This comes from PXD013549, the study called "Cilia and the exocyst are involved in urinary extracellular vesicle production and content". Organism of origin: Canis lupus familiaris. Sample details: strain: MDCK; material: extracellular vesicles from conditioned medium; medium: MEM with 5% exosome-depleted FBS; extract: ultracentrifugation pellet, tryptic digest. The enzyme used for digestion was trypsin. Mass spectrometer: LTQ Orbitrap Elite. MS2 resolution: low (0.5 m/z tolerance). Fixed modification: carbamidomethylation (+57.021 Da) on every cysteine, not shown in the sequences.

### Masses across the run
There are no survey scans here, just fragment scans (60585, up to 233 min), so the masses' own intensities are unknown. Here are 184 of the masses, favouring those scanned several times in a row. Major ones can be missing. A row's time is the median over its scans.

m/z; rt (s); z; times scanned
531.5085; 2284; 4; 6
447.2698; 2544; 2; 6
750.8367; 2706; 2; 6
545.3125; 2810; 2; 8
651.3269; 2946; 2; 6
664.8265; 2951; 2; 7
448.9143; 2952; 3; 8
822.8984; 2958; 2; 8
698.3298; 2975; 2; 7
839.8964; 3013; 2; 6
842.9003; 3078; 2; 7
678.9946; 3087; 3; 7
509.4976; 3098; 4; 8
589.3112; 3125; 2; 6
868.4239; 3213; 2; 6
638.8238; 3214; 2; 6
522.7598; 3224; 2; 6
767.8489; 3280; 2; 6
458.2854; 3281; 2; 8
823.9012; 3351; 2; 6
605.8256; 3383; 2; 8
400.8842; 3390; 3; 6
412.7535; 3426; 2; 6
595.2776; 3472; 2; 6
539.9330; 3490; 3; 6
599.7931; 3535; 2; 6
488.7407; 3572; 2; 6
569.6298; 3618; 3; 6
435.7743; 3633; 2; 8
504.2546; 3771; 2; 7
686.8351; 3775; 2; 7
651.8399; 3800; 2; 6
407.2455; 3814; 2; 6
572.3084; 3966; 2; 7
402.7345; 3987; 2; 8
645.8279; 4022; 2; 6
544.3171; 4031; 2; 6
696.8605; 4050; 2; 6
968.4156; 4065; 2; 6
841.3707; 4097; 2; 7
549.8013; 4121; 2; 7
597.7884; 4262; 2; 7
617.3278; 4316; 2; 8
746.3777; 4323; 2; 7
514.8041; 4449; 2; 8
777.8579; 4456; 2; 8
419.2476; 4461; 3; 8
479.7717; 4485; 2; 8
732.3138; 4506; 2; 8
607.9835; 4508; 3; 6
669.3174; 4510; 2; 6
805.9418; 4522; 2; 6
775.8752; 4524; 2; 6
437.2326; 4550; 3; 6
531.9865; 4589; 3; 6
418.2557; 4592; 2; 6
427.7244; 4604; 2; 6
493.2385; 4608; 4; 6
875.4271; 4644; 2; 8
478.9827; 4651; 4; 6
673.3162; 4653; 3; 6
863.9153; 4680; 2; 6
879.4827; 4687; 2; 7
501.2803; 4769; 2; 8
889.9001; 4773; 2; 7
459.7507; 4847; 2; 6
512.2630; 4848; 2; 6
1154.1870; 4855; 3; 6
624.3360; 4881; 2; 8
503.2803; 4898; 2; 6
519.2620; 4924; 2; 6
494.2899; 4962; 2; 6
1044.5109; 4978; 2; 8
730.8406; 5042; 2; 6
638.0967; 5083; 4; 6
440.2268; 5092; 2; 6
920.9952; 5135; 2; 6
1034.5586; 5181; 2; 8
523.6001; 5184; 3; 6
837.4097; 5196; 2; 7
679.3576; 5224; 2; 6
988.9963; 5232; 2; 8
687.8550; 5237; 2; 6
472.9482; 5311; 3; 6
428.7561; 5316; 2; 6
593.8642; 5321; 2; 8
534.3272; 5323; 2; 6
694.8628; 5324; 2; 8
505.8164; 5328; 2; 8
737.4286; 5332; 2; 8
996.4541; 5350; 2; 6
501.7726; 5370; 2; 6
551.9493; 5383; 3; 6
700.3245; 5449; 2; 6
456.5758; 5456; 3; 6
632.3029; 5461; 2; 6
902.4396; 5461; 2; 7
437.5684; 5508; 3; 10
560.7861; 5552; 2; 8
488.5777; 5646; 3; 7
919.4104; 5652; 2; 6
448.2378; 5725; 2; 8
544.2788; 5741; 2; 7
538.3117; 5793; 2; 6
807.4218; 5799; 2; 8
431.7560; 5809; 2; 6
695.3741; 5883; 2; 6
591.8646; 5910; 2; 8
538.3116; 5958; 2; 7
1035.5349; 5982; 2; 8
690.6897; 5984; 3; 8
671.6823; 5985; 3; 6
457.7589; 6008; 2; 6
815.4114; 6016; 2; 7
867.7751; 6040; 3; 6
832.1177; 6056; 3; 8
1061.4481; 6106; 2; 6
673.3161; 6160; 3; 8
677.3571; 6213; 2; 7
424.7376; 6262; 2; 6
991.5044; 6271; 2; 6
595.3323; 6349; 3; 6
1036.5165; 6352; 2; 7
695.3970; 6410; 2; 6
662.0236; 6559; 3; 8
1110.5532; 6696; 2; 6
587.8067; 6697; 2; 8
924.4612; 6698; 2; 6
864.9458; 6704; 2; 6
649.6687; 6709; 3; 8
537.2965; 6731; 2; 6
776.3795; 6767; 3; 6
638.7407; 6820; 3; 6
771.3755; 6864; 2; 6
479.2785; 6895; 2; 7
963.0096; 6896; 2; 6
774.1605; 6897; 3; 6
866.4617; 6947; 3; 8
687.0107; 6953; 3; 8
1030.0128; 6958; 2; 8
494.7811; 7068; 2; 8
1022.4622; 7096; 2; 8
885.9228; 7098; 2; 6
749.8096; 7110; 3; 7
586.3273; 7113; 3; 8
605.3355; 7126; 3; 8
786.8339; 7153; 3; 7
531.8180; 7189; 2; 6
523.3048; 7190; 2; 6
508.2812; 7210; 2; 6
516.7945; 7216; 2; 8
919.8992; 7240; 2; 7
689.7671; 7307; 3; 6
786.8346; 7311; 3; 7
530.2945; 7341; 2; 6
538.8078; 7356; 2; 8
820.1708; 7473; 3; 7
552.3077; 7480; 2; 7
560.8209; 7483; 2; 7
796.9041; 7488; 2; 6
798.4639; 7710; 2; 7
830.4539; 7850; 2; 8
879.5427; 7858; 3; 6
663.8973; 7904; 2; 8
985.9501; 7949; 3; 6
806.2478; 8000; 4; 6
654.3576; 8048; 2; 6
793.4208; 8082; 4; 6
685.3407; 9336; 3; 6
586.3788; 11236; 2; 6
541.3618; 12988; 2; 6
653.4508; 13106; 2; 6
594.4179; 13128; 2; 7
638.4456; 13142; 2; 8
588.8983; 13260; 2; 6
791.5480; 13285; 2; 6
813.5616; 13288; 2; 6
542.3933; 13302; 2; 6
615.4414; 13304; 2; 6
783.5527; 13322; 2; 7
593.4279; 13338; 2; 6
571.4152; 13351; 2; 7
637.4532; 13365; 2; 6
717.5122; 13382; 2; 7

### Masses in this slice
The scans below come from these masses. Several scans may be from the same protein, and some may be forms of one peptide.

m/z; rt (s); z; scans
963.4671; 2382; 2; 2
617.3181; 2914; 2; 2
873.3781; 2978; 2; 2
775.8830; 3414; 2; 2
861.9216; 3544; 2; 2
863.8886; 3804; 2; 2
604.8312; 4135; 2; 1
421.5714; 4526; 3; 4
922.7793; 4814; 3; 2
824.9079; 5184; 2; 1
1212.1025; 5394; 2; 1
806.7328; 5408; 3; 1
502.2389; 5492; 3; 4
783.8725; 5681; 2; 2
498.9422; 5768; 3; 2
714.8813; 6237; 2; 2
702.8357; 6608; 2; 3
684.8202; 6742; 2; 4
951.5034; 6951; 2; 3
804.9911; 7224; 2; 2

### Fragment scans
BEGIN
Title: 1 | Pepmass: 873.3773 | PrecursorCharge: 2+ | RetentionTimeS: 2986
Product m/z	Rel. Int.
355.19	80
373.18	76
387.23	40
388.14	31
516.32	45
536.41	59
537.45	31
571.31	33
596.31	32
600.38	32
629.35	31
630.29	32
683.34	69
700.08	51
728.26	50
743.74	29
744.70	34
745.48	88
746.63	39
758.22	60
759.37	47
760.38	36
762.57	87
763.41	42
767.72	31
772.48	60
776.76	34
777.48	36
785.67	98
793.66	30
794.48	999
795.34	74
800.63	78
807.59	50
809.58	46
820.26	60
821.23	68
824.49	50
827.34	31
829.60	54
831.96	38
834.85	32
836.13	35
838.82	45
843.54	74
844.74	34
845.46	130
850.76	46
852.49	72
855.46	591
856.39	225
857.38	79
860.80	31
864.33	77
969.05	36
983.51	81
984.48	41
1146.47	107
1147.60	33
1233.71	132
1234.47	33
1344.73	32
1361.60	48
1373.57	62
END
Ranking:
- ASPEQSYQGDM[+15.9949]YPTR, probability 99%
Protein: G protein-coupled receptor class C group 5 member C (GPRC5C, A0A8C0M2Q1)
Fragment ions:
| m/z | ion |
|---|---|
| 373.18 | y_3 |
| 536.41 | y_4 |
| 683.34 | y_5 |
| 855.46 | y_7 |
| 983.51 | y_8 |
| 1146.47 | y_9 |
| 1233.71 | y_10 |
| 1361.60 | y_11 |
| 794.48 | y_13++ |
| 600.38 | b_6 |
| 1373.57 | b_12 |
| 355.19 | y_3-H2O |
| 785.67 | y_13-H2O++ |
| 745.48 | b_7-H2O |
| 746.63 | b_7-H2O iso1 |
| 856.39 | y_7 iso1 |
| 984.48 | y_8 iso1 |
| 1147.60 | y_9 iso1 |

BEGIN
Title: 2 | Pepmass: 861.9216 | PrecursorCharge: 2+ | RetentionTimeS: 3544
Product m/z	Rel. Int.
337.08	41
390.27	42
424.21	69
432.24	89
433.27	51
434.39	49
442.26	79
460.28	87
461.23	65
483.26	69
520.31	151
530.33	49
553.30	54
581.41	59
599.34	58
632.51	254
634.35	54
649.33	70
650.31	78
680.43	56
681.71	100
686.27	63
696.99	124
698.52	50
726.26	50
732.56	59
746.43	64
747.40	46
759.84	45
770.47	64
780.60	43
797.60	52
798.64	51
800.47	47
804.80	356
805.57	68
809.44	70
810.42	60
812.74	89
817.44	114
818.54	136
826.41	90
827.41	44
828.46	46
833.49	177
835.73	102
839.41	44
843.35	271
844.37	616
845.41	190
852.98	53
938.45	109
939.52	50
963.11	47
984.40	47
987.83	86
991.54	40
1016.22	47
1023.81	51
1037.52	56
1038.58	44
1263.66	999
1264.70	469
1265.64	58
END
Ranking:
- VSSSVPEVQEQYSQR, probability 99%
Protein: Inverted formin-2 (INF2, A0A8P0SM50)
Fragment ions:
| m/z | ion |
|---|---|
| 390.27 | y_3 |
| 553.30 | y_4 |
| 938.45 | y_7 |
| 1037.52 | y_8 |
| 1263.66 | y_10 |
| 632.51 | y_10++ |
| 812.74 | y_14++ |
| 460.28 | b_5 |
| 686.27 | b_7 |
| 442.26 | b_5-H2O |
| 432.24 | a_5 |
| 681.71 | y_11++ or y_5 |
| 852.98 | prec-H2O++ |
| 939.52 | y_7 iso1 |
| 1038.58 | y_8 iso1 |
| 1264.70 | y_10 iso1 |

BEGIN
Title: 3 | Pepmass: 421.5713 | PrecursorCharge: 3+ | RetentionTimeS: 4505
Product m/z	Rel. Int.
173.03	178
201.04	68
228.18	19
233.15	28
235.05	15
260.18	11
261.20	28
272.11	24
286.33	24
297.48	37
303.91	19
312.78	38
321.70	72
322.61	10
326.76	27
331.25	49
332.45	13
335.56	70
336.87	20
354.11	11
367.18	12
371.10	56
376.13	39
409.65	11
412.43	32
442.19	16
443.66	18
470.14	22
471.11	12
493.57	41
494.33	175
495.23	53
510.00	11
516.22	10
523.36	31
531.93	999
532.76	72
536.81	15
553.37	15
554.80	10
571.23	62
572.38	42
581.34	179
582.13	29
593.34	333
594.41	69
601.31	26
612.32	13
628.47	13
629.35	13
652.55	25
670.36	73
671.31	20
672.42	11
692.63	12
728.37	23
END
Ranking:
- TVVRHHEEKK, probability 95%
Protein: E1A binding protein p400 (EP400, A0A8C0P6H8)
Fragment ions:
| m/z | ion |
|---|---|
| 670.36 | y_5 |
| 531.93 | y_8++ |
| 581.34 | y_9++ |
| 201.04 | b_2 |
| 593.34 | b_5 |
| 494.33 | b_8++ |
| 173.03 | a_2 |
| 272.11 | a_3 |
| 594.41 | b_5 iso1 |
| 671.31 | y_5 iso1 |

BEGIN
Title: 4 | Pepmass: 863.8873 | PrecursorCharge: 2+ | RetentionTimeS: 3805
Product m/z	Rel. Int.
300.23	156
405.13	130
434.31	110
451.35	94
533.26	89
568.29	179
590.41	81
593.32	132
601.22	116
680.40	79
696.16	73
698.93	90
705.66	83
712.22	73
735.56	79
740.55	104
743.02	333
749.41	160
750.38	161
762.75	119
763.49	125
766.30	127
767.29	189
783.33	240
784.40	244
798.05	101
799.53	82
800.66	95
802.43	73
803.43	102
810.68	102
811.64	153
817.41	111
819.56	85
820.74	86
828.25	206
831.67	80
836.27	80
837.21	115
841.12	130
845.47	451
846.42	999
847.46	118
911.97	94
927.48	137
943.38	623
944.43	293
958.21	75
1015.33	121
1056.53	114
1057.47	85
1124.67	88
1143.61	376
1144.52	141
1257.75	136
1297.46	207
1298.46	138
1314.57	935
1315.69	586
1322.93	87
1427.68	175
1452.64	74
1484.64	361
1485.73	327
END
Ranking:
- NQGIGNSLCSQYEEK, probability 99%
Protein: Interferon-induced GTP-binding protein Mx1 (MX1, Q9N0Y3)
Fragment ions:
| m/z | ion |
|---|---|
| 405.13 | y_3 |
| 568.29 | y_4 |
| 696.16 | y_5 |
| 783.33 | y_6 |
| 943.38 | y_7 |
| 1056.53 | y_8 |
| 1143.61 | y_9 |
| 1314.57 | y_11 |
| 1427.68 | y_12 |
| 1484.64 | y_13 |
| 743.02 | y_13++ |
| 300.23 | b_3 |
| 784.40 | b_8 |
| 798.05 | y_14-H2O++ |
| 767.29 | b_8-NH3 |
| 927.48 | b_9-NH3 |
| 766.30 | y_6-NH3 or b_8-H2O |
| 1057.47 | y_8 iso1 |
| 1144.52 | y_9 iso1 |
| 1315.69 | y_11 iso1 |
| 1485.73 | y_13 iso1 |

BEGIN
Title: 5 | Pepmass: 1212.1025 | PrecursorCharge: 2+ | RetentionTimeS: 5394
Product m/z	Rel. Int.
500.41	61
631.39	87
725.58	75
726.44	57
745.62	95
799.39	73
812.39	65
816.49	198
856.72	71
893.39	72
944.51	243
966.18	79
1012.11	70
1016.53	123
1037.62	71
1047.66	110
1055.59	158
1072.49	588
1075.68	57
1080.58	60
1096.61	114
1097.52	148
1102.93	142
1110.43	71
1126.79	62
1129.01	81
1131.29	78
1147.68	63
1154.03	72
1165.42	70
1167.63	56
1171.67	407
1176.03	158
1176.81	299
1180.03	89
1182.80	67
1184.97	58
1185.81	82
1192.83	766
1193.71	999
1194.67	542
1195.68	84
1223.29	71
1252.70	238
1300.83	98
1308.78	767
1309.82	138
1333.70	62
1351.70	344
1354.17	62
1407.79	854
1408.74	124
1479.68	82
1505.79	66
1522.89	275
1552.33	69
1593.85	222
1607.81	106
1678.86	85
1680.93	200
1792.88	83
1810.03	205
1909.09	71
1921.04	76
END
Ranking:
- SIEANVESADVHVQQANQQLSR, probability 99%
Protein: Syntaxin-7 (STX7, A0A8C0SKB8)
Fragment ions:
| m/z | ion |
|---|---|
| 631.39 | y_5 |
| 745.62 | y_6 |
| 816.49 | y_7 |
| 944.51 | y_8 |
| 1072.49 | y_9 |
| 1171.67 | y_10 |
| 1308.78 | y_11 |
| 1407.79 | y_12 |
| 1522.89 | y_13 |
| 1593.85 | y_14 |
| 1680.93 | y_15 |
| 1810.03 | y_16 |
| 1909.09 | y_17 |
| 1012.11 | y_18++ |
| 1047.66 | y_19++ |
| 1016.53 | b_10 |
| 1252.70 | b_12 |
| 1351.70 | b_13 |
| 1479.68 | b_14 |
| 1607.81 | b_15 |
| 1678.86 | b_16 |
| 1792.88 | b_17 |
| 1921.04 | b_18 |
| 799.39 | y_7-NH3 |
| 1055.59 | y_9-NH3 |
| 1505.79 | y_13-NH3 |
| 812.39 | b_8-H2O |
| 1097.52 | b_11-H2O |
| 1333.70 | b_13-H2O |
| 1309.82 | y_11 iso1 |
| 1408.74 | y_12 iso1 |

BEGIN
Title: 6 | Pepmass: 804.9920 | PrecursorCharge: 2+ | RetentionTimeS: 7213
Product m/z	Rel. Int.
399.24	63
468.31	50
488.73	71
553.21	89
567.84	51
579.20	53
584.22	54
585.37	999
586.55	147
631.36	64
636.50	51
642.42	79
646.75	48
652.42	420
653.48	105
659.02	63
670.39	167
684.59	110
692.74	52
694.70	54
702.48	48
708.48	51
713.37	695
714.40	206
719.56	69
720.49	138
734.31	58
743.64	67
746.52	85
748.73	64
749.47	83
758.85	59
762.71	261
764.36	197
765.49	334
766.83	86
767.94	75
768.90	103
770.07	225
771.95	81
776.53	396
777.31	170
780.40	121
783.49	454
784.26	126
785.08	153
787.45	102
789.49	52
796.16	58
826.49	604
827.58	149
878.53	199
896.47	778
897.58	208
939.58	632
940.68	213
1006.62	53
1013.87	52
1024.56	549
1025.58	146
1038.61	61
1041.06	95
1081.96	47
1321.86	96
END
Ranking:
- AVEVATVLIQPTVLR, probability 99%
Protein: Prostaglandin F2 receptor negative regulator (A0A8C0SDY0)
Fragment ions:
| m/z | ion |
|---|---|
| 585.37 | y_5 |
| 713.37 | y_6 |
| 826.49 | y_7 |
| 939.58 | y_8 |
| 1038.61 | y_9 |
| 399.24 | b_4 |
| 670.39 | b_7 |
| 783.49 | b_8 |
| 896.47 | b_9 |
| 1024.56 | b_10 |
| 1321.86 | b_13 |
| 553.21 | b_6-H2O |
| 652.42 | b_7-H2O |
| 765.49 | b_8-H2O |
| 878.53 | b_9-H2O |
| 1006.62 | b_10-H2O |
| 642.42 | a_7 |
| 796.16 | prec-H2O++ |
| 586.55 | y_5 iso1 |
| 653.48 | b_7-H2O iso1 |
| 714.40 | y_6 iso1 |
| 827.58 | y_7 iso1 |
| 897.58 | b_9 iso1 |
| 940.68 | y_8 iso1 |
| 1025.58 | b_10 iso1 |

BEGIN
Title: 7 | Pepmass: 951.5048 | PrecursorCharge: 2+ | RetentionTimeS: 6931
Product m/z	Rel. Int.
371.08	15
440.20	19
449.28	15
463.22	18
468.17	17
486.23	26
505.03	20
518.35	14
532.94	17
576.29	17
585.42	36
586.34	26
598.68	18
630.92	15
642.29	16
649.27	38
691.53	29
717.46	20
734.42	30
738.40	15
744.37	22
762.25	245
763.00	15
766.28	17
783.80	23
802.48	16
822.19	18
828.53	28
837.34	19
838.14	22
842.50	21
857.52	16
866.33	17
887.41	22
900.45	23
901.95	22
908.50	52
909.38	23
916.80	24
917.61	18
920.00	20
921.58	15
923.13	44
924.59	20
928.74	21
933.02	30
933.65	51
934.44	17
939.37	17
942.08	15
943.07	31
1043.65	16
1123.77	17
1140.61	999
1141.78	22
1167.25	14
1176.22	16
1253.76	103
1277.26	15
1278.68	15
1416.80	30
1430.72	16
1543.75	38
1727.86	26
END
Ranking:
- LGEADYIPSQQDILLAR, probability 99%
Protein: G protein subunit alpha 13 (GNA13, A0A8C0LSB2)
Fragment ions:
| m/z | ion |
|---|---|
| 585.42 | y_5 |
| 828.53 | y_7 |
| 1140.61 | y_10 |
| 1253.76 | y_11 |
| 1416.80 | y_12 |
| 486.23 | b_5 |
| 649.27 | b_6 |
| 762.25 | b_7 |
| 1430.72 | b_13 |
| 1543.75 | b_14 |
| 1727.86 | b_16 |
| 744.37 | b_7-H2O |
| 734.42 | a_7 |
| 1141.78 | y_10 iso1 |

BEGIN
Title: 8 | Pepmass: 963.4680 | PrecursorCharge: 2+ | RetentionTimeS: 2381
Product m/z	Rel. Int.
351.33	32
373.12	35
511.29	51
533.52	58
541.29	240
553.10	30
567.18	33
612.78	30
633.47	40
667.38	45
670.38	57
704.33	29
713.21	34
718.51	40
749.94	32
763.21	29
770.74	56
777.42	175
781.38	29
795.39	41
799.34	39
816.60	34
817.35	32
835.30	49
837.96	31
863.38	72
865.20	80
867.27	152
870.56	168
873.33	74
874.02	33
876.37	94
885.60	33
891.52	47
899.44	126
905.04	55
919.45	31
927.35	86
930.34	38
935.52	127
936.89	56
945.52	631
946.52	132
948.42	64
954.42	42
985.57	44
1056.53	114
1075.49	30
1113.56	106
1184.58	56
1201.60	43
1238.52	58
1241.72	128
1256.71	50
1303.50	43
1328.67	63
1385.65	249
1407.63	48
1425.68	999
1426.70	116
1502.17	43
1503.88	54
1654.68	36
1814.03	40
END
Ranking:
- ISGDKPSGAQDAEEPTAPR, probability 99%
Protein: Inverted formin-2 (INF2, A0A8P0SM50)
Fragment ions:
| m/z | ion |
|---|---|
| 541.29 | y_5 |
| 670.38 | y_6 |
| 799.34 | y_7 |
| 870.56 | y_8 |
| 985.57 | y_9 |
| 1113.56 | y_10 |
| 1184.58 | y_11 |
| 1241.72 | y_12 |
| 1328.67 | y_13 |
| 1425.68 | y_14 |
| 777.42 | y_15++ |
| 863.38 | y_17++ |
| 373.12 | b_4 |
| 1056.53 | b_11 |
| 1256.71 | b_13 |
| 1385.65 | b_14 |
| 1654.68 | b_17 |
| 876.37 | b_18++ |
| 781.38 | y_7-H2O |
| 1407.63 | y_14-H2O |
| 667.38 | b_7-H2O |
| 795.39 | b_9-H2O |
| 1238.52 | b_13-H2O |
| 1426.70 | y_14 iso1 |

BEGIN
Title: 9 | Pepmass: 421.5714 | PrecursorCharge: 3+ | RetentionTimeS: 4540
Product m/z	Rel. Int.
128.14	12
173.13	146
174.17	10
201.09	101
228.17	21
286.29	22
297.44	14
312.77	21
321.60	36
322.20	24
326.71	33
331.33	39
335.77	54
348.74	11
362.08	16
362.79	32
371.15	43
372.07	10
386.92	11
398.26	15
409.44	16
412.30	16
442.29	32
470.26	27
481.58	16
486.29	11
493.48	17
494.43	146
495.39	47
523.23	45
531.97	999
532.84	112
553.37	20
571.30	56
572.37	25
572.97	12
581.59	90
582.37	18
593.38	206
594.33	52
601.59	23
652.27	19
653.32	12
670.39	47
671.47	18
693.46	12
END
The same precursor as scan 3. The peaks in common include that scan's b_2, b_5, y_5, y_8++ and y_9++.
Ranking:
- TVVRHHEEKK, probability 98%
Protein: E1A binding protein p400 (EP400, A0A8C0P6H8)
Fragment ions:
| m/z | ion |
|---|---|
| 670.39 | y_5 |
| 335.77 | y_5++ |
| 531.97 | y_8++ |
| 581.59 | y_9++ |
| 201.09 | b_2 |
| 593.38 | b_5 |
| 173.13 | a_2 |
| 594.33 | b_5 iso1 |
| 671.47 | y_5 iso1 |

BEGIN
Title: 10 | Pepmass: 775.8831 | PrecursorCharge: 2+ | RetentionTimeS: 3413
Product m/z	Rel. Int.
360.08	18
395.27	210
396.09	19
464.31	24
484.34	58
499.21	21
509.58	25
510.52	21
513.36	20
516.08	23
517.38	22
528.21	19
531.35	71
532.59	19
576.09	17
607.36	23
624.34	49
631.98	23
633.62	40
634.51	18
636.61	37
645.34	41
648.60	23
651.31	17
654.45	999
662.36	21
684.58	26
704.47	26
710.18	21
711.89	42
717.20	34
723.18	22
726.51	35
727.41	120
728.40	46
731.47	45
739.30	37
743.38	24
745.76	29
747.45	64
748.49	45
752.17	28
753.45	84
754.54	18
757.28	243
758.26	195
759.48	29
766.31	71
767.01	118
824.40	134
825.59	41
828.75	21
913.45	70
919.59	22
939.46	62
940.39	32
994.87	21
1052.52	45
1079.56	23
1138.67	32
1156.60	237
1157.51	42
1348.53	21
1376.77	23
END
Ranking:
- AGDVRLDTVGGDGYR, probability 99%
Protein: Prostaglandin F2 receptor negative regulator (A0A8C0SDY0)
Fragment ions:
| m/z | ion |
|---|---|
| 395.27 | y_3 |
| 624.34 | y_6 |
| 824.40 | y_8 |
| 939.46 | y_9 |
| 1052.52 | y_10 |
| 654.45 | y_12++ |
| 711.89 | y_13++ |
| 499.21 | b_5 |
| 727.41 | b_7 |
| 1156.60 | b_12 |
| 1376.77 | b_14 |
| 1138.67 | b_12-H2O |
| 767.01 | prec-H2O++ |
| 396.09 | y_3 iso1 |
| 728.40 | b_7 iso1 |
| 825.59 | y_8 iso1 |
| 940.39 | y_9 iso1 |
| 1157.51 | b_12 iso1 |

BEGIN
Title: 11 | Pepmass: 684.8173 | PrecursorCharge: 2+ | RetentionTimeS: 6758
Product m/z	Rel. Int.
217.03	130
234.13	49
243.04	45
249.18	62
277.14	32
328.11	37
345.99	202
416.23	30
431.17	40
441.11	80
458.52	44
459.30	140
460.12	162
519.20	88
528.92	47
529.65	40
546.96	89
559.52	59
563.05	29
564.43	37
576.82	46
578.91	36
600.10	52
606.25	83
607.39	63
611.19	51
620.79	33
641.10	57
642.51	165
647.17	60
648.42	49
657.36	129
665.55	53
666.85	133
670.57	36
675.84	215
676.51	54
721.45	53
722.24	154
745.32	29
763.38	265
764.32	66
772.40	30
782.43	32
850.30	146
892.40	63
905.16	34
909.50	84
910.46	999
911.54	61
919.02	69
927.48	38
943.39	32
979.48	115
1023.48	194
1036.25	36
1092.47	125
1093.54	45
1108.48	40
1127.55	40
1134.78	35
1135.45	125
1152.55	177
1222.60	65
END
Ranking:
- SEEIFDEWVSK, probability 99%
Protein: Oxysterol-binding protein (OSBPL3, A0A8C0QM67)
Fragment ions:
| m/z | ion |
|---|---|
| 234.13 | y_2 |
| 519.20 | y_4 |
| 763.38 | y_6 |
| 910.46 | y_7 |
| 1023.48 | y_8 |
| 1152.55 | y_9 |
| 576.82 | y_9++ |
| 217.03 | b_2 |
| 345.99 | b_3 |
| 459.30 | b_4 |
| 606.25 | b_5 |
| 850.30 | b_7 |
| 1036.25 | b_8 |
| 1135.45 | b_9 |
| 1222.60 | b_10 |
| 745.32 | y_6-H2O |
| 892.40 | y_7-H2O |
| 328.11 | b_3-H2O |
| 441.11 | b_4-H2O |
| 431.17 | a_4 |
| 675.84 | prec-H2O++ |
| 764.32 | y_6 iso1 |
| 911.54 | y_7 iso1 |

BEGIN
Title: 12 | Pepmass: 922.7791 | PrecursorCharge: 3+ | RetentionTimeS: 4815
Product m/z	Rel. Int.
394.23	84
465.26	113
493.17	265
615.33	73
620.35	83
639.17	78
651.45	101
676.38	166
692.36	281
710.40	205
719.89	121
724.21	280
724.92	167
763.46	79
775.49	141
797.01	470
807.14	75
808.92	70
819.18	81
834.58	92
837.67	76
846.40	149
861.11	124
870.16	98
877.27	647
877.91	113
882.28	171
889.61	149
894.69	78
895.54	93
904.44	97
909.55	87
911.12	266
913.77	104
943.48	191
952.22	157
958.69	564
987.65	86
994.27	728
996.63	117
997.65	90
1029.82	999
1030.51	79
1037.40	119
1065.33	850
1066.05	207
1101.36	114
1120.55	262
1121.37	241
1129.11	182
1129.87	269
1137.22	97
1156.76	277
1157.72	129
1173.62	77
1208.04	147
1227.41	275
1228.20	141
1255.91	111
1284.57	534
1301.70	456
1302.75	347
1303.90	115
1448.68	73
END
Ranking:
- QAGGPVQAAAYCPGHPASSLAVQAAACR, probability 99%
Protein: C2orf72-like C-terminal domain-containing protein (A0A8C0TR68)
Fragment ions:
| m/z | ion |
|---|---|
| 676.38 | y_6 |
| 775.49 | y_7 |
| 846.40 | y_8 |
| 1301.70 | y_13 |
| 651.45 | y_13++ |
| 719.89 | y_14++ |
| 797.01 | y_16++ |
| 877.27 | y_17++ |
| 958.69 | y_18++ |
| 994.27 | y_19++ |
| 1029.82 | y_20++ |
| 1065.33 | y_21++ |
| 1129.11 | y_22++ |
| 1227.41 | y_24++ |
| 1255.91 | y_25++ |
| 837.67 | y_25+++ |
| 1284.57 | y_26++ |
| 861.11 | b_18++ |
| 904.44 | b_19++ |
| 394.23 | b_5-NH3 |
| 493.17 | b_6-NH3 |
| 620.35 | b_7-H2O |
| 692.36 | b_8-NH3 |
| 763.46 | b_9-NH3 |
| 1448.68 | b_15-NH3 |
| 895.54 | b_19-H2O++ |
| 987.65 | b_21-H2O++ |
| 996.63 | b_21++ or b_11-H2O |
| 1302.75 | y_13 iso1 |

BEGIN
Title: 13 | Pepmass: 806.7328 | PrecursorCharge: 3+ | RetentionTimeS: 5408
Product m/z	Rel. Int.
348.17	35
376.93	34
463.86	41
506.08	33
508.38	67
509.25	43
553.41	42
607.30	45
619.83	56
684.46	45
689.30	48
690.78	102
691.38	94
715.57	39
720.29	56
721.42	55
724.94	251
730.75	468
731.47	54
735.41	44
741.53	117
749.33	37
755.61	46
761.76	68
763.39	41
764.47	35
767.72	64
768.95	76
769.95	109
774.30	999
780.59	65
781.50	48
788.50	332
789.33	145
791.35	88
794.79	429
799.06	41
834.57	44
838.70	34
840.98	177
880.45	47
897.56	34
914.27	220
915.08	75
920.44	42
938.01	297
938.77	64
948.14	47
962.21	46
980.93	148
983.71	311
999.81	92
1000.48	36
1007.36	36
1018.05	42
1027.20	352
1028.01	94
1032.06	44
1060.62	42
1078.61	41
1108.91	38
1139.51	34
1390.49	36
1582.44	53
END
Ranking:
- LDHSATIVTIEDEDENKFVSR, probability 99%
Protein: Lymphocyte antigen 75 (CD302, A0A8C0N6J1)
Fragment ions:
| m/z | ion |
|---|---|
| 508.38 | y_4 |
| 619.83 | y_10++ |
| 684.46 | y_11++ |
| 791.35 | y_13++ |
| 840.98 | y_14++ |
| 897.56 | y_15++ |
| 948.14 | y_16++ |
| 983.71 | y_17++ |
| 1027.20 | y_18++ |
| 730.75 | y_19+++ |
| 724.94 | y_19-H2O+++ |
| 348.17 | b_3-H2O |
| 607.30 | b_6-H2O |
| 720.29 | b_7-H2O |
| 920.44 | b_9-H2O |

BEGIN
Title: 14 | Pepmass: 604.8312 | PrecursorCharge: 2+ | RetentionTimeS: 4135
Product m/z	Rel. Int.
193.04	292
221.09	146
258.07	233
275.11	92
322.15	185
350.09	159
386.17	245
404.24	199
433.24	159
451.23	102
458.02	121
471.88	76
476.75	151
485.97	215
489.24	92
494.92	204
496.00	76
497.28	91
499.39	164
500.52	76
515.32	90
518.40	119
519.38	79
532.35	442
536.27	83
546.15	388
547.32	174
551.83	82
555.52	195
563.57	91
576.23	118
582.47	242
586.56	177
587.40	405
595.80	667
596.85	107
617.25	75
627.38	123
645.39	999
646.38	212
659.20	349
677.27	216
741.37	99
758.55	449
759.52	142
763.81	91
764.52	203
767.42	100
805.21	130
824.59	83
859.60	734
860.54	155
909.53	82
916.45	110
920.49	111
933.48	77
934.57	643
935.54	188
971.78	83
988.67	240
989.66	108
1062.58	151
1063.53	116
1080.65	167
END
Ranking:
- GYETILKEQK, probability 99%
Protein: G protein-coupled receptor class C group 5 member C (GPRC5C, A0A8C0M2Q1)
Fragment ions:
| m/z | ion |
|---|---|
| 275.11 | y_2 |
| 404.24 | y_3 |
| 532.35 | y_4 |
| 645.39 | y_5 |
| 758.55 | y_6 |
| 859.60 | y_7 |
| 988.67 | y_8 |
| 494.92 | y_8++ |
| 221.09 | b_2 |
| 350.09 | b_3 |
| 451.23 | b_4 |
| 677.27 | b_6 |
| 934.57 | b_8 |
| 1062.58 | b_9 |
| 515.32 | y_4-NH3 |
| 433.24 | b_4-H2O |
| 916.45 | b_8-H2O |
| 322.15 | a_3 |
| 595.80 | prec-H2O++ |
| 646.38 | y_5 iso1 |
| 759.52 | y_6 iso1 |
| 860.54 | y_7 iso1 |
| 935.54 | b_8 iso1 |
| 989.66 | y_8 iso1 |
| 1063.53 | b_9 iso1 |

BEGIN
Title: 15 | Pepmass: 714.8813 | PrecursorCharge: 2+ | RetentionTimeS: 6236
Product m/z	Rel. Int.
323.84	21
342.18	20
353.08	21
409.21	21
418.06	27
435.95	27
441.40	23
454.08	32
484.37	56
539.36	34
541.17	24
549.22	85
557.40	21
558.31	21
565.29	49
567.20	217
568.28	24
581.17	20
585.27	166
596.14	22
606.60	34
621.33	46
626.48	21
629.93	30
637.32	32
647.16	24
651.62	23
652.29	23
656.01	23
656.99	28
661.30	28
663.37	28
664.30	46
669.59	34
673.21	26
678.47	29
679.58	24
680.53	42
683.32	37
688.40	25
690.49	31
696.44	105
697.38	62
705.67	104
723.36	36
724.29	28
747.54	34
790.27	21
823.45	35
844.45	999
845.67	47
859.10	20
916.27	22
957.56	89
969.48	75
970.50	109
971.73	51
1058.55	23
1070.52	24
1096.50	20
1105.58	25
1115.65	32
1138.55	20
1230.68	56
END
Ranking:
- TPDGTLPGSLMLAR, probability 99%
Protein: Prostaglandin F2 receptor negative regulator (A0A8C0SDY0)
Fragment ions:
| m/z | ion |
|---|---|
| 690.49 | y_6 |
| 844.45 | y_8 |
| 957.56 | y_9 |
| 1058.55 | y_10 |
| 1115.65 | y_11 |
| 1230.68 | y_12 |
| 585.27 | b_6 |
| 1070.52 | b_11 |
| 342.18 | y_3-NH3 |
| 549.22 | y_11-H2O++ |
| 353.08 | b_4-H2O |
| 567.20 | b_6-H2O |
| 557.40 | a_6 |
| 705.67 | prec-H2O++ |

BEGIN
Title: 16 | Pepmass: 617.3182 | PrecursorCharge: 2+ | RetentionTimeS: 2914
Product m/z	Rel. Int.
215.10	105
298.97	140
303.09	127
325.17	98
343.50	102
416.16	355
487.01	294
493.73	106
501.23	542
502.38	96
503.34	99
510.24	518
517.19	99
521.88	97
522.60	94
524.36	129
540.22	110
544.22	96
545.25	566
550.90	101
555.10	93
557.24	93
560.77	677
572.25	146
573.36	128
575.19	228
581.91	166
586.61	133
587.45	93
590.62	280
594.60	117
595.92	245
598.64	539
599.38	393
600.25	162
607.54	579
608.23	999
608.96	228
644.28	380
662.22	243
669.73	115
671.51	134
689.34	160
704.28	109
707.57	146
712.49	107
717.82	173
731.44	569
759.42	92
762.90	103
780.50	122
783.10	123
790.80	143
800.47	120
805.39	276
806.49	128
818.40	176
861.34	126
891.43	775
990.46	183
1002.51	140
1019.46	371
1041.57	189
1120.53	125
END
Ranking:
- ITQCSVEIQR, probability 99%
Protein: Syntaxin-7 (STX7, A0A8C0SKB8)
Fragment ions:
| m/z | ion |
|---|---|
| 303.09 | y_2 |
| 416.16 | y_3 |
| 545.25 | y_4 |
| 644.28 | y_5 |
| 731.44 | y_6 |
| 891.43 | y_7 |
| 1019.46 | y_8 |
| 510.24 | y_8++ |
| 1120.53 | y_9 |
| 560.77 | y_9++ |
| 215.10 | b_2 |
| 503.34 | b_4 |
| 689.34 | b_6 |
| 818.40 | b_7 |
| 325.17 | b_3-H2O |
| 572.25 | b_5-H2O |
| 1041.57 | b_9-H2O |
| 608.23 | prec-H2O++ |

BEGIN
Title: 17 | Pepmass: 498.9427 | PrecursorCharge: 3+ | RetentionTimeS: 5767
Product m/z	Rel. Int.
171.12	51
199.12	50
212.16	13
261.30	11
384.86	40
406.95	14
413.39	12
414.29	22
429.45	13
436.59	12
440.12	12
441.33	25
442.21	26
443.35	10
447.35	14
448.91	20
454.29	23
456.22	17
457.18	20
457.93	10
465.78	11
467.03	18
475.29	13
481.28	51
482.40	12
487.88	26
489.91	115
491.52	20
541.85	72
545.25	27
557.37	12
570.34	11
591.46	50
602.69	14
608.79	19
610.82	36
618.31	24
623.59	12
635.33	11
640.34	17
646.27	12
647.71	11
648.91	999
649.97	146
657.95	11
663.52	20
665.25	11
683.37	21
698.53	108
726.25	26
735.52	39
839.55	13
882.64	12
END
Ranking:
- VVDVAQNLVCHLK, probability 99%
Protein: Interferon-induced GTP-binding protein Mx1 (MX1, Q9N0Y3)
Fragment ions:
| m/z | ion |
|---|---|
| 442.21 | y_7++ |
| 541.85 | y_9++ |
| 591.46 | y_10++ |
| 648.91 | y_11++ |
| 698.53 | y_12++ |
| 199.12 | b_2 |
| 726.25 | b_7 |
| 618.31 | b_11++ |
| 171.12 | a_2 |

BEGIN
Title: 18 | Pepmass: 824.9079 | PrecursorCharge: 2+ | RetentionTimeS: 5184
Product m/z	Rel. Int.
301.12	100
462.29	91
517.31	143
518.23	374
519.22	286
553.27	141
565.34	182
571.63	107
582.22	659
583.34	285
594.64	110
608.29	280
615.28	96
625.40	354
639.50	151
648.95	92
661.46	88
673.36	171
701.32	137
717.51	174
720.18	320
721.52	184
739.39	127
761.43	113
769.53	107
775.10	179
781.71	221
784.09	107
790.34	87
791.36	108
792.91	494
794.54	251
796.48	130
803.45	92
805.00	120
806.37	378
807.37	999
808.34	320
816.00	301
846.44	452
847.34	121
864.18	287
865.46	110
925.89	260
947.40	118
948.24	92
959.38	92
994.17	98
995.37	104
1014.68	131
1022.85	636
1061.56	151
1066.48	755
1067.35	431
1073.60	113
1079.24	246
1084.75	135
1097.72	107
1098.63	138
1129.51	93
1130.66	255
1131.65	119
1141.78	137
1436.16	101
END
Ranking:
- FLEEGNIEEAEIQK, probability 90%
Protein: Oxysterol-binding protein (OSBPL3, A0A8C0QM67)
Fragment ions:
| m/z | ion |
|---|---|
| 517.31 | y_4 |
| 717.51 | y_6 |
| 846.44 | y_7 |
| 959.38 | y_8 |
| 1073.60 | y_9 |
| 1130.66 | y_10 |
| 803.45 | b_7 |
| 1061.56 | b_9 |
| 673.36 | b_6-NH3 |
| 816.00 | prec-H2O++ |
| 847.34 | y_7 iso1 |
| 1131.65 | y_10 iso1 |

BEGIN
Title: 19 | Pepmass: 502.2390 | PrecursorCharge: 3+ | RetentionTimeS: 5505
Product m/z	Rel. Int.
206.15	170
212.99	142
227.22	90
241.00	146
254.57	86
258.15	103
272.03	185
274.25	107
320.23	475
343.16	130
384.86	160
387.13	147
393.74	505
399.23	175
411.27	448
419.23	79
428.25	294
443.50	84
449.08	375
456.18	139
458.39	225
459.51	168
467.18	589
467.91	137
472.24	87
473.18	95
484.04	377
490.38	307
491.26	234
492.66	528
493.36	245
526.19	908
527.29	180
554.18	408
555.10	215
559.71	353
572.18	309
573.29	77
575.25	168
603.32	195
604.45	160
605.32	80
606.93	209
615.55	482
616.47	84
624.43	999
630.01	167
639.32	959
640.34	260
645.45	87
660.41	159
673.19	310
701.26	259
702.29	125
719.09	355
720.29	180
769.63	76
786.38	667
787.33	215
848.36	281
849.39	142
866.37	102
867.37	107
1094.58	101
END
Ranking:
- CPENAFFLDHVR, probability 99%
Protein: Unconventional myosin-Ic (MYO1C, A0A8I3RXY6)
Fragment ions:
| m/z | ion |
|---|---|
| 274.25 | y_2 |
| 411.27 | y_3 |
| 206.15 | y_3++ |
| 526.19 | y_4 |
| 639.32 | y_5 |
| 320.23 | y_5++ |
| 786.38 | y_6 |
| 393.74 | y_6++ |
| 467.18 | y_7++ |
| 559.71 | y_9++ |
| 624.43 | y_10++ |
| 673.19 | y_11++ |
| 449.08 | y_11+++ |
| 258.15 | b_2 |
| 387.13 | b_3 |
| 572.18 | b_5 |
| 866.37 | b_7 |
| 490.38 | b_8++ |
| 384.86 | y_6-H2O++ |
| 458.39 | y_7-H2O++ |
| 554.18 | b_5-H2O |
| 701.26 | b_6-H2O |
| 473.18 | a_4 |
| 527.29 | y_4 iso1 |
| 573.29 | b_5 iso1 |
| 640.34 | y_5 iso1 |
| 702.29 | b_6-H2O iso1 |
| 787.33 | y_6 iso1 |

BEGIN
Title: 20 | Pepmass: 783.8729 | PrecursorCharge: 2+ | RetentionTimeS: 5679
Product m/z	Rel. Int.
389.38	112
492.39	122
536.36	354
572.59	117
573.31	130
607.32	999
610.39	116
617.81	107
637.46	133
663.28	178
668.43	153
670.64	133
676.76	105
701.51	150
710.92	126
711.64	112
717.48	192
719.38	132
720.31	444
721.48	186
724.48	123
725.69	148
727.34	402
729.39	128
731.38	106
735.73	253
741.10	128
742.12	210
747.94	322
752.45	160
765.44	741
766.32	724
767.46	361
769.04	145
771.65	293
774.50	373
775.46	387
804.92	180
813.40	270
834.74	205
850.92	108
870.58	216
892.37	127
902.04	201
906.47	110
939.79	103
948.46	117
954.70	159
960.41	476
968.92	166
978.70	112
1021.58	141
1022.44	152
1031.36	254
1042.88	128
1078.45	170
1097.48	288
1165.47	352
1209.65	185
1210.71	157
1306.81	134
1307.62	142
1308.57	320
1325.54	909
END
Ranking:
- IQCSGDWIAFQNK, probability 99%
Protein: Lymphocyte antigen 75 (CD302, A0A8C0N6J1)
Fragment ions:
| m/z | ion |
|---|---|
| 536.36 | y_4 |
| 607.32 | y_5 |
| 720.31 | y_6 |
| 906.47 | y_7 |
| 1021.58 | y_8 |
| 1078.45 | y_9 |
| 1165.47 | y_10 |
| 1325.54 | y_11 |
| 663.28 | y_11++ |
| 727.34 | y_12++ |
| 960.41 | b_8 |
| 1031.36 | b_9 |
| 774.50 | prec-H2O++ |
| 721.48 | y_6 iso1 |

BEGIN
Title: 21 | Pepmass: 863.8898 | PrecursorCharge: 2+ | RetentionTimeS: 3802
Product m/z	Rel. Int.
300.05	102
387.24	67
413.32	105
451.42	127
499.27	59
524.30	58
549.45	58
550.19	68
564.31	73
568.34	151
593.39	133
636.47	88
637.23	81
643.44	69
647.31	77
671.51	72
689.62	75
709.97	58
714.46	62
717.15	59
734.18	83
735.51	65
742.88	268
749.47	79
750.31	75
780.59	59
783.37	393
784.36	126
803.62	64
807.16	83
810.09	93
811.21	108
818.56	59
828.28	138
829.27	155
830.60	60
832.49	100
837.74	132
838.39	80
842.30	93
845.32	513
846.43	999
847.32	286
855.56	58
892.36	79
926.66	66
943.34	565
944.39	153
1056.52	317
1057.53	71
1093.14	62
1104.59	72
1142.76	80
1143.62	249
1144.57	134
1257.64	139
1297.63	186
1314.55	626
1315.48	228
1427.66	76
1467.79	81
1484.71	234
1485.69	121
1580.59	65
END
The same precursor as scan 4 and at about the same time. The peaks in common include that scan's y_6, y_7, y_8, y_9, y_11, y_12, y_13 and y_13++.
Ranking:
- NQGIGNSLCSQYEEK, probability 99%
Protein: Interferon-induced GTP-binding protein Mx1 (MX1, Q9N0Y3)
Fragment ions:
| m/z | ion |
|---|---|
| 568.34 | y_4 |
| 783.37 | y_6 |
| 943.34 | y_7 |
| 1056.52 | y_8 |
| 1143.62 | y_9 |
| 1257.64 | y_10 |
| 1314.55 | y_11 |
| 1427.66 | y_12 |
| 714.46 | y_12++ |
| 1484.71 | y_13 |
| 742.88 | y_13++ |
| 807.16 | y_14++ |
| 300.05 | b_3 |
| 413.32 | b_4 |
| 671.51 | b_7 |
| 1580.59 | b_14 |
| 387.24 | y_3-H2O |
| 550.19 | y_4-H2O |
| 1297.63 | y_11-NH3 |
| 1467.79 | y_13-NH3 |
| 643.44 | a_7 |
| 1057.53 | y_8 iso1 |
| 1144.57 | y_9 iso1 |
| 1315.48 | y_11 iso1 |
| 1485.69 | y_13 iso1 |

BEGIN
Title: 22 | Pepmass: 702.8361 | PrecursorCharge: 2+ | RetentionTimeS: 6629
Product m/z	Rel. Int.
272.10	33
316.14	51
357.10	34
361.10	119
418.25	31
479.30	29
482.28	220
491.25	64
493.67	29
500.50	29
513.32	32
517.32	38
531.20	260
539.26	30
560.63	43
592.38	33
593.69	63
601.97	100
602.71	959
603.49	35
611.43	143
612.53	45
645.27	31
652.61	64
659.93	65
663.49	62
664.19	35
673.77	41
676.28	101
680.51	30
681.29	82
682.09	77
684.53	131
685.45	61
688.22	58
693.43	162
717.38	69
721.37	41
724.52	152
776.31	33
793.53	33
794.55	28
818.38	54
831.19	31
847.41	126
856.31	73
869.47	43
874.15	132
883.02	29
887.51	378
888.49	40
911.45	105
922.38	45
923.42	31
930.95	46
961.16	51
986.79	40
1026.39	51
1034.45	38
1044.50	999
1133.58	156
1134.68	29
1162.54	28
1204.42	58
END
Ranking:
- SLCPETWPTWK, probability 85%
Protein: Unconventional myosin-Ic (MYO1C, A0A8I3RXY6)
Fragment ions:
| m/z | ion |
|---|---|
| 531.20 | y_4 |
| 717.38 | y_5 |
| 818.38 | y_6 |
| 1044.50 | y_8 |
| 1204.42 | y_9 |
| 602.71 | y_9++ |
| 361.10 | b_3 |
| 688.22 | b_6 |
| 874.15 | b_7 |
| 316.14 | y_2-NH3 |
| 513.32 | y_4-H2O |
| 1026.39 | y_8-H2O |
| 856.31 | b_7-H2O |

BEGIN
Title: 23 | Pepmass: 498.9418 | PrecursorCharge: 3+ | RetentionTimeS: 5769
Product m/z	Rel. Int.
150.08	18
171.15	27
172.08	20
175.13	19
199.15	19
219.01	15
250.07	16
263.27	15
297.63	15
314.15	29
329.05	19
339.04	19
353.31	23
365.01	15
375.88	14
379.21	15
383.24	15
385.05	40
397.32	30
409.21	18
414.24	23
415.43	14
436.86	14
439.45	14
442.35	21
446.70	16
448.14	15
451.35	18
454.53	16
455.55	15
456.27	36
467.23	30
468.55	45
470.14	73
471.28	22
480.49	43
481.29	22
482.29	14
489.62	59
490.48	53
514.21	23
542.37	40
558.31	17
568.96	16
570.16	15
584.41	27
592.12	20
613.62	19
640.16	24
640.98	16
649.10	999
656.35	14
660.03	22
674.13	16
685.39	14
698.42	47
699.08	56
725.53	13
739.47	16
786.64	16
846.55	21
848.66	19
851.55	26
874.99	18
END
Ranking:
- VVDVAQNLVCHLK, probability 99%
Protein: Interferon-induced GTP-binding protein Mx1 (MX1, Q9N0Y3)
Fragment ions:
| m/z | ion |
|---|---|
| 397.32 | y_3 |
| 442.35 | y_7++ |
| 649.10 | y_11++ |
| 314.15 | b_3 |
| 171.15 | a_2 |

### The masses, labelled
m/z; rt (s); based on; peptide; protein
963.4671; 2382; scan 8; ISGDKPSGAQDAEEPTAPR; INF2
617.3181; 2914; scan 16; ITQCSVEIQR; STX7
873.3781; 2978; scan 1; ASPEQSYQGDM[+15.9949]YPTR; GPRC5C
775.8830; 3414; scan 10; AGDVRLDTVGGDGYR; Prostaglandin F2 receptor negative regulator (A0A8C0SDY0)
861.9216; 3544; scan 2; VSSSVPEVQEQYSQR; INF2
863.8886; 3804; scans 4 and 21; NQGIGNSLCSQYEEK; MX1
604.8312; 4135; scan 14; GYETILKEQK; GPRC5C
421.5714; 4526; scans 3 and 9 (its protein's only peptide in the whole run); TVVRHHEEKK; EP400 (rests on one peptide)
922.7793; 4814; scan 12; QAGGPVQAAAYCPGHPASSLAVQAAACR; C2orf72-like C-terminal domain-containing protein (A0A8C0TR68)
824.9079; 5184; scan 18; FLEEGNIEEAEIQK; OSBPL3
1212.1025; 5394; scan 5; SIEANVESADVHVQQANQQLSR; STX7
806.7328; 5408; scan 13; LDHSATIVTIEDEDENKFVSR; CD302
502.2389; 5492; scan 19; CPENAFFLDHVR; MYO1C
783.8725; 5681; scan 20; IQCSGDWIAFQNK; CD302
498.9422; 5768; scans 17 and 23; VVDVAQNLVCHLK; MX1
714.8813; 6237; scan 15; TPDGTLPGSLMLAR; Prostaglandin F2 receptor negative regulator (A0A8C0SDY0)
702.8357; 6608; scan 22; SLCPETWPTWK; MYO1C
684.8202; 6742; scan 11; SEEIFDEWVSK; OSBPL3
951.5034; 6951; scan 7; LGEADYIPSQQDILLAR; GNA13
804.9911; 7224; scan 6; AVEVATVLIQPTVLR; Prostaglandin F2 receptor negative regulator (A0A8C0SDY0)

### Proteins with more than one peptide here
- Scans 1 and 14: 2 peptides of G protein-coupled receptor class C group 5 member C (GPRC5C, A0A8C0M2Q1). These scans cover residues 351-365 and 368-377 of its 486 residues.
- Scans 2 and 8: 2 peptides of Inverted formin-2 (INF2, A0A8P0SM50). These scans cover residues 862-876 and 1230-1248 of its 1379 residues.
- Scans 4, 17, 21 and 23: 2 peptides of Interferon-induced GTP-binding protein Mx1 (MX1, Q9N0Y3). These scans cover residues 30-44 and 256-268 of its 657 residues.
- Scans 5 and 16: 2 peptides of Syntaxin-7 (STX7, A0A8C0SKB8). These scans cover residues 25-34 and 205-226 of its 288 residues.
- Scans 6, 10 and 15: 3 peptides of Prostaglandin F2 receptor negative regulator (A0A8C0SDY0). These scans cover residues 217-231, 266-280 and 320-333 of its 896 residues.
- Scans 11 and 18: 2 peptides of Oxysterol-binding protein (OSBPL3, A0A8C0QM67). These scans cover residues 130-140 and 816-829 of its 887 residues.
- Scans 13 and 20: 2 peptides of Lymphocyte antigen 75 (CD302, A0A8C0N6J1). These scans cover residues 950-962 and 1567-1587 of its 1723 residues.
- Scans 19 and 22: 2 peptides of Unconventional myosin-Ic (MYO1C, A0A8I3RXY6). These scans cover residues 719-729 and 844-855 of its 1105 residues.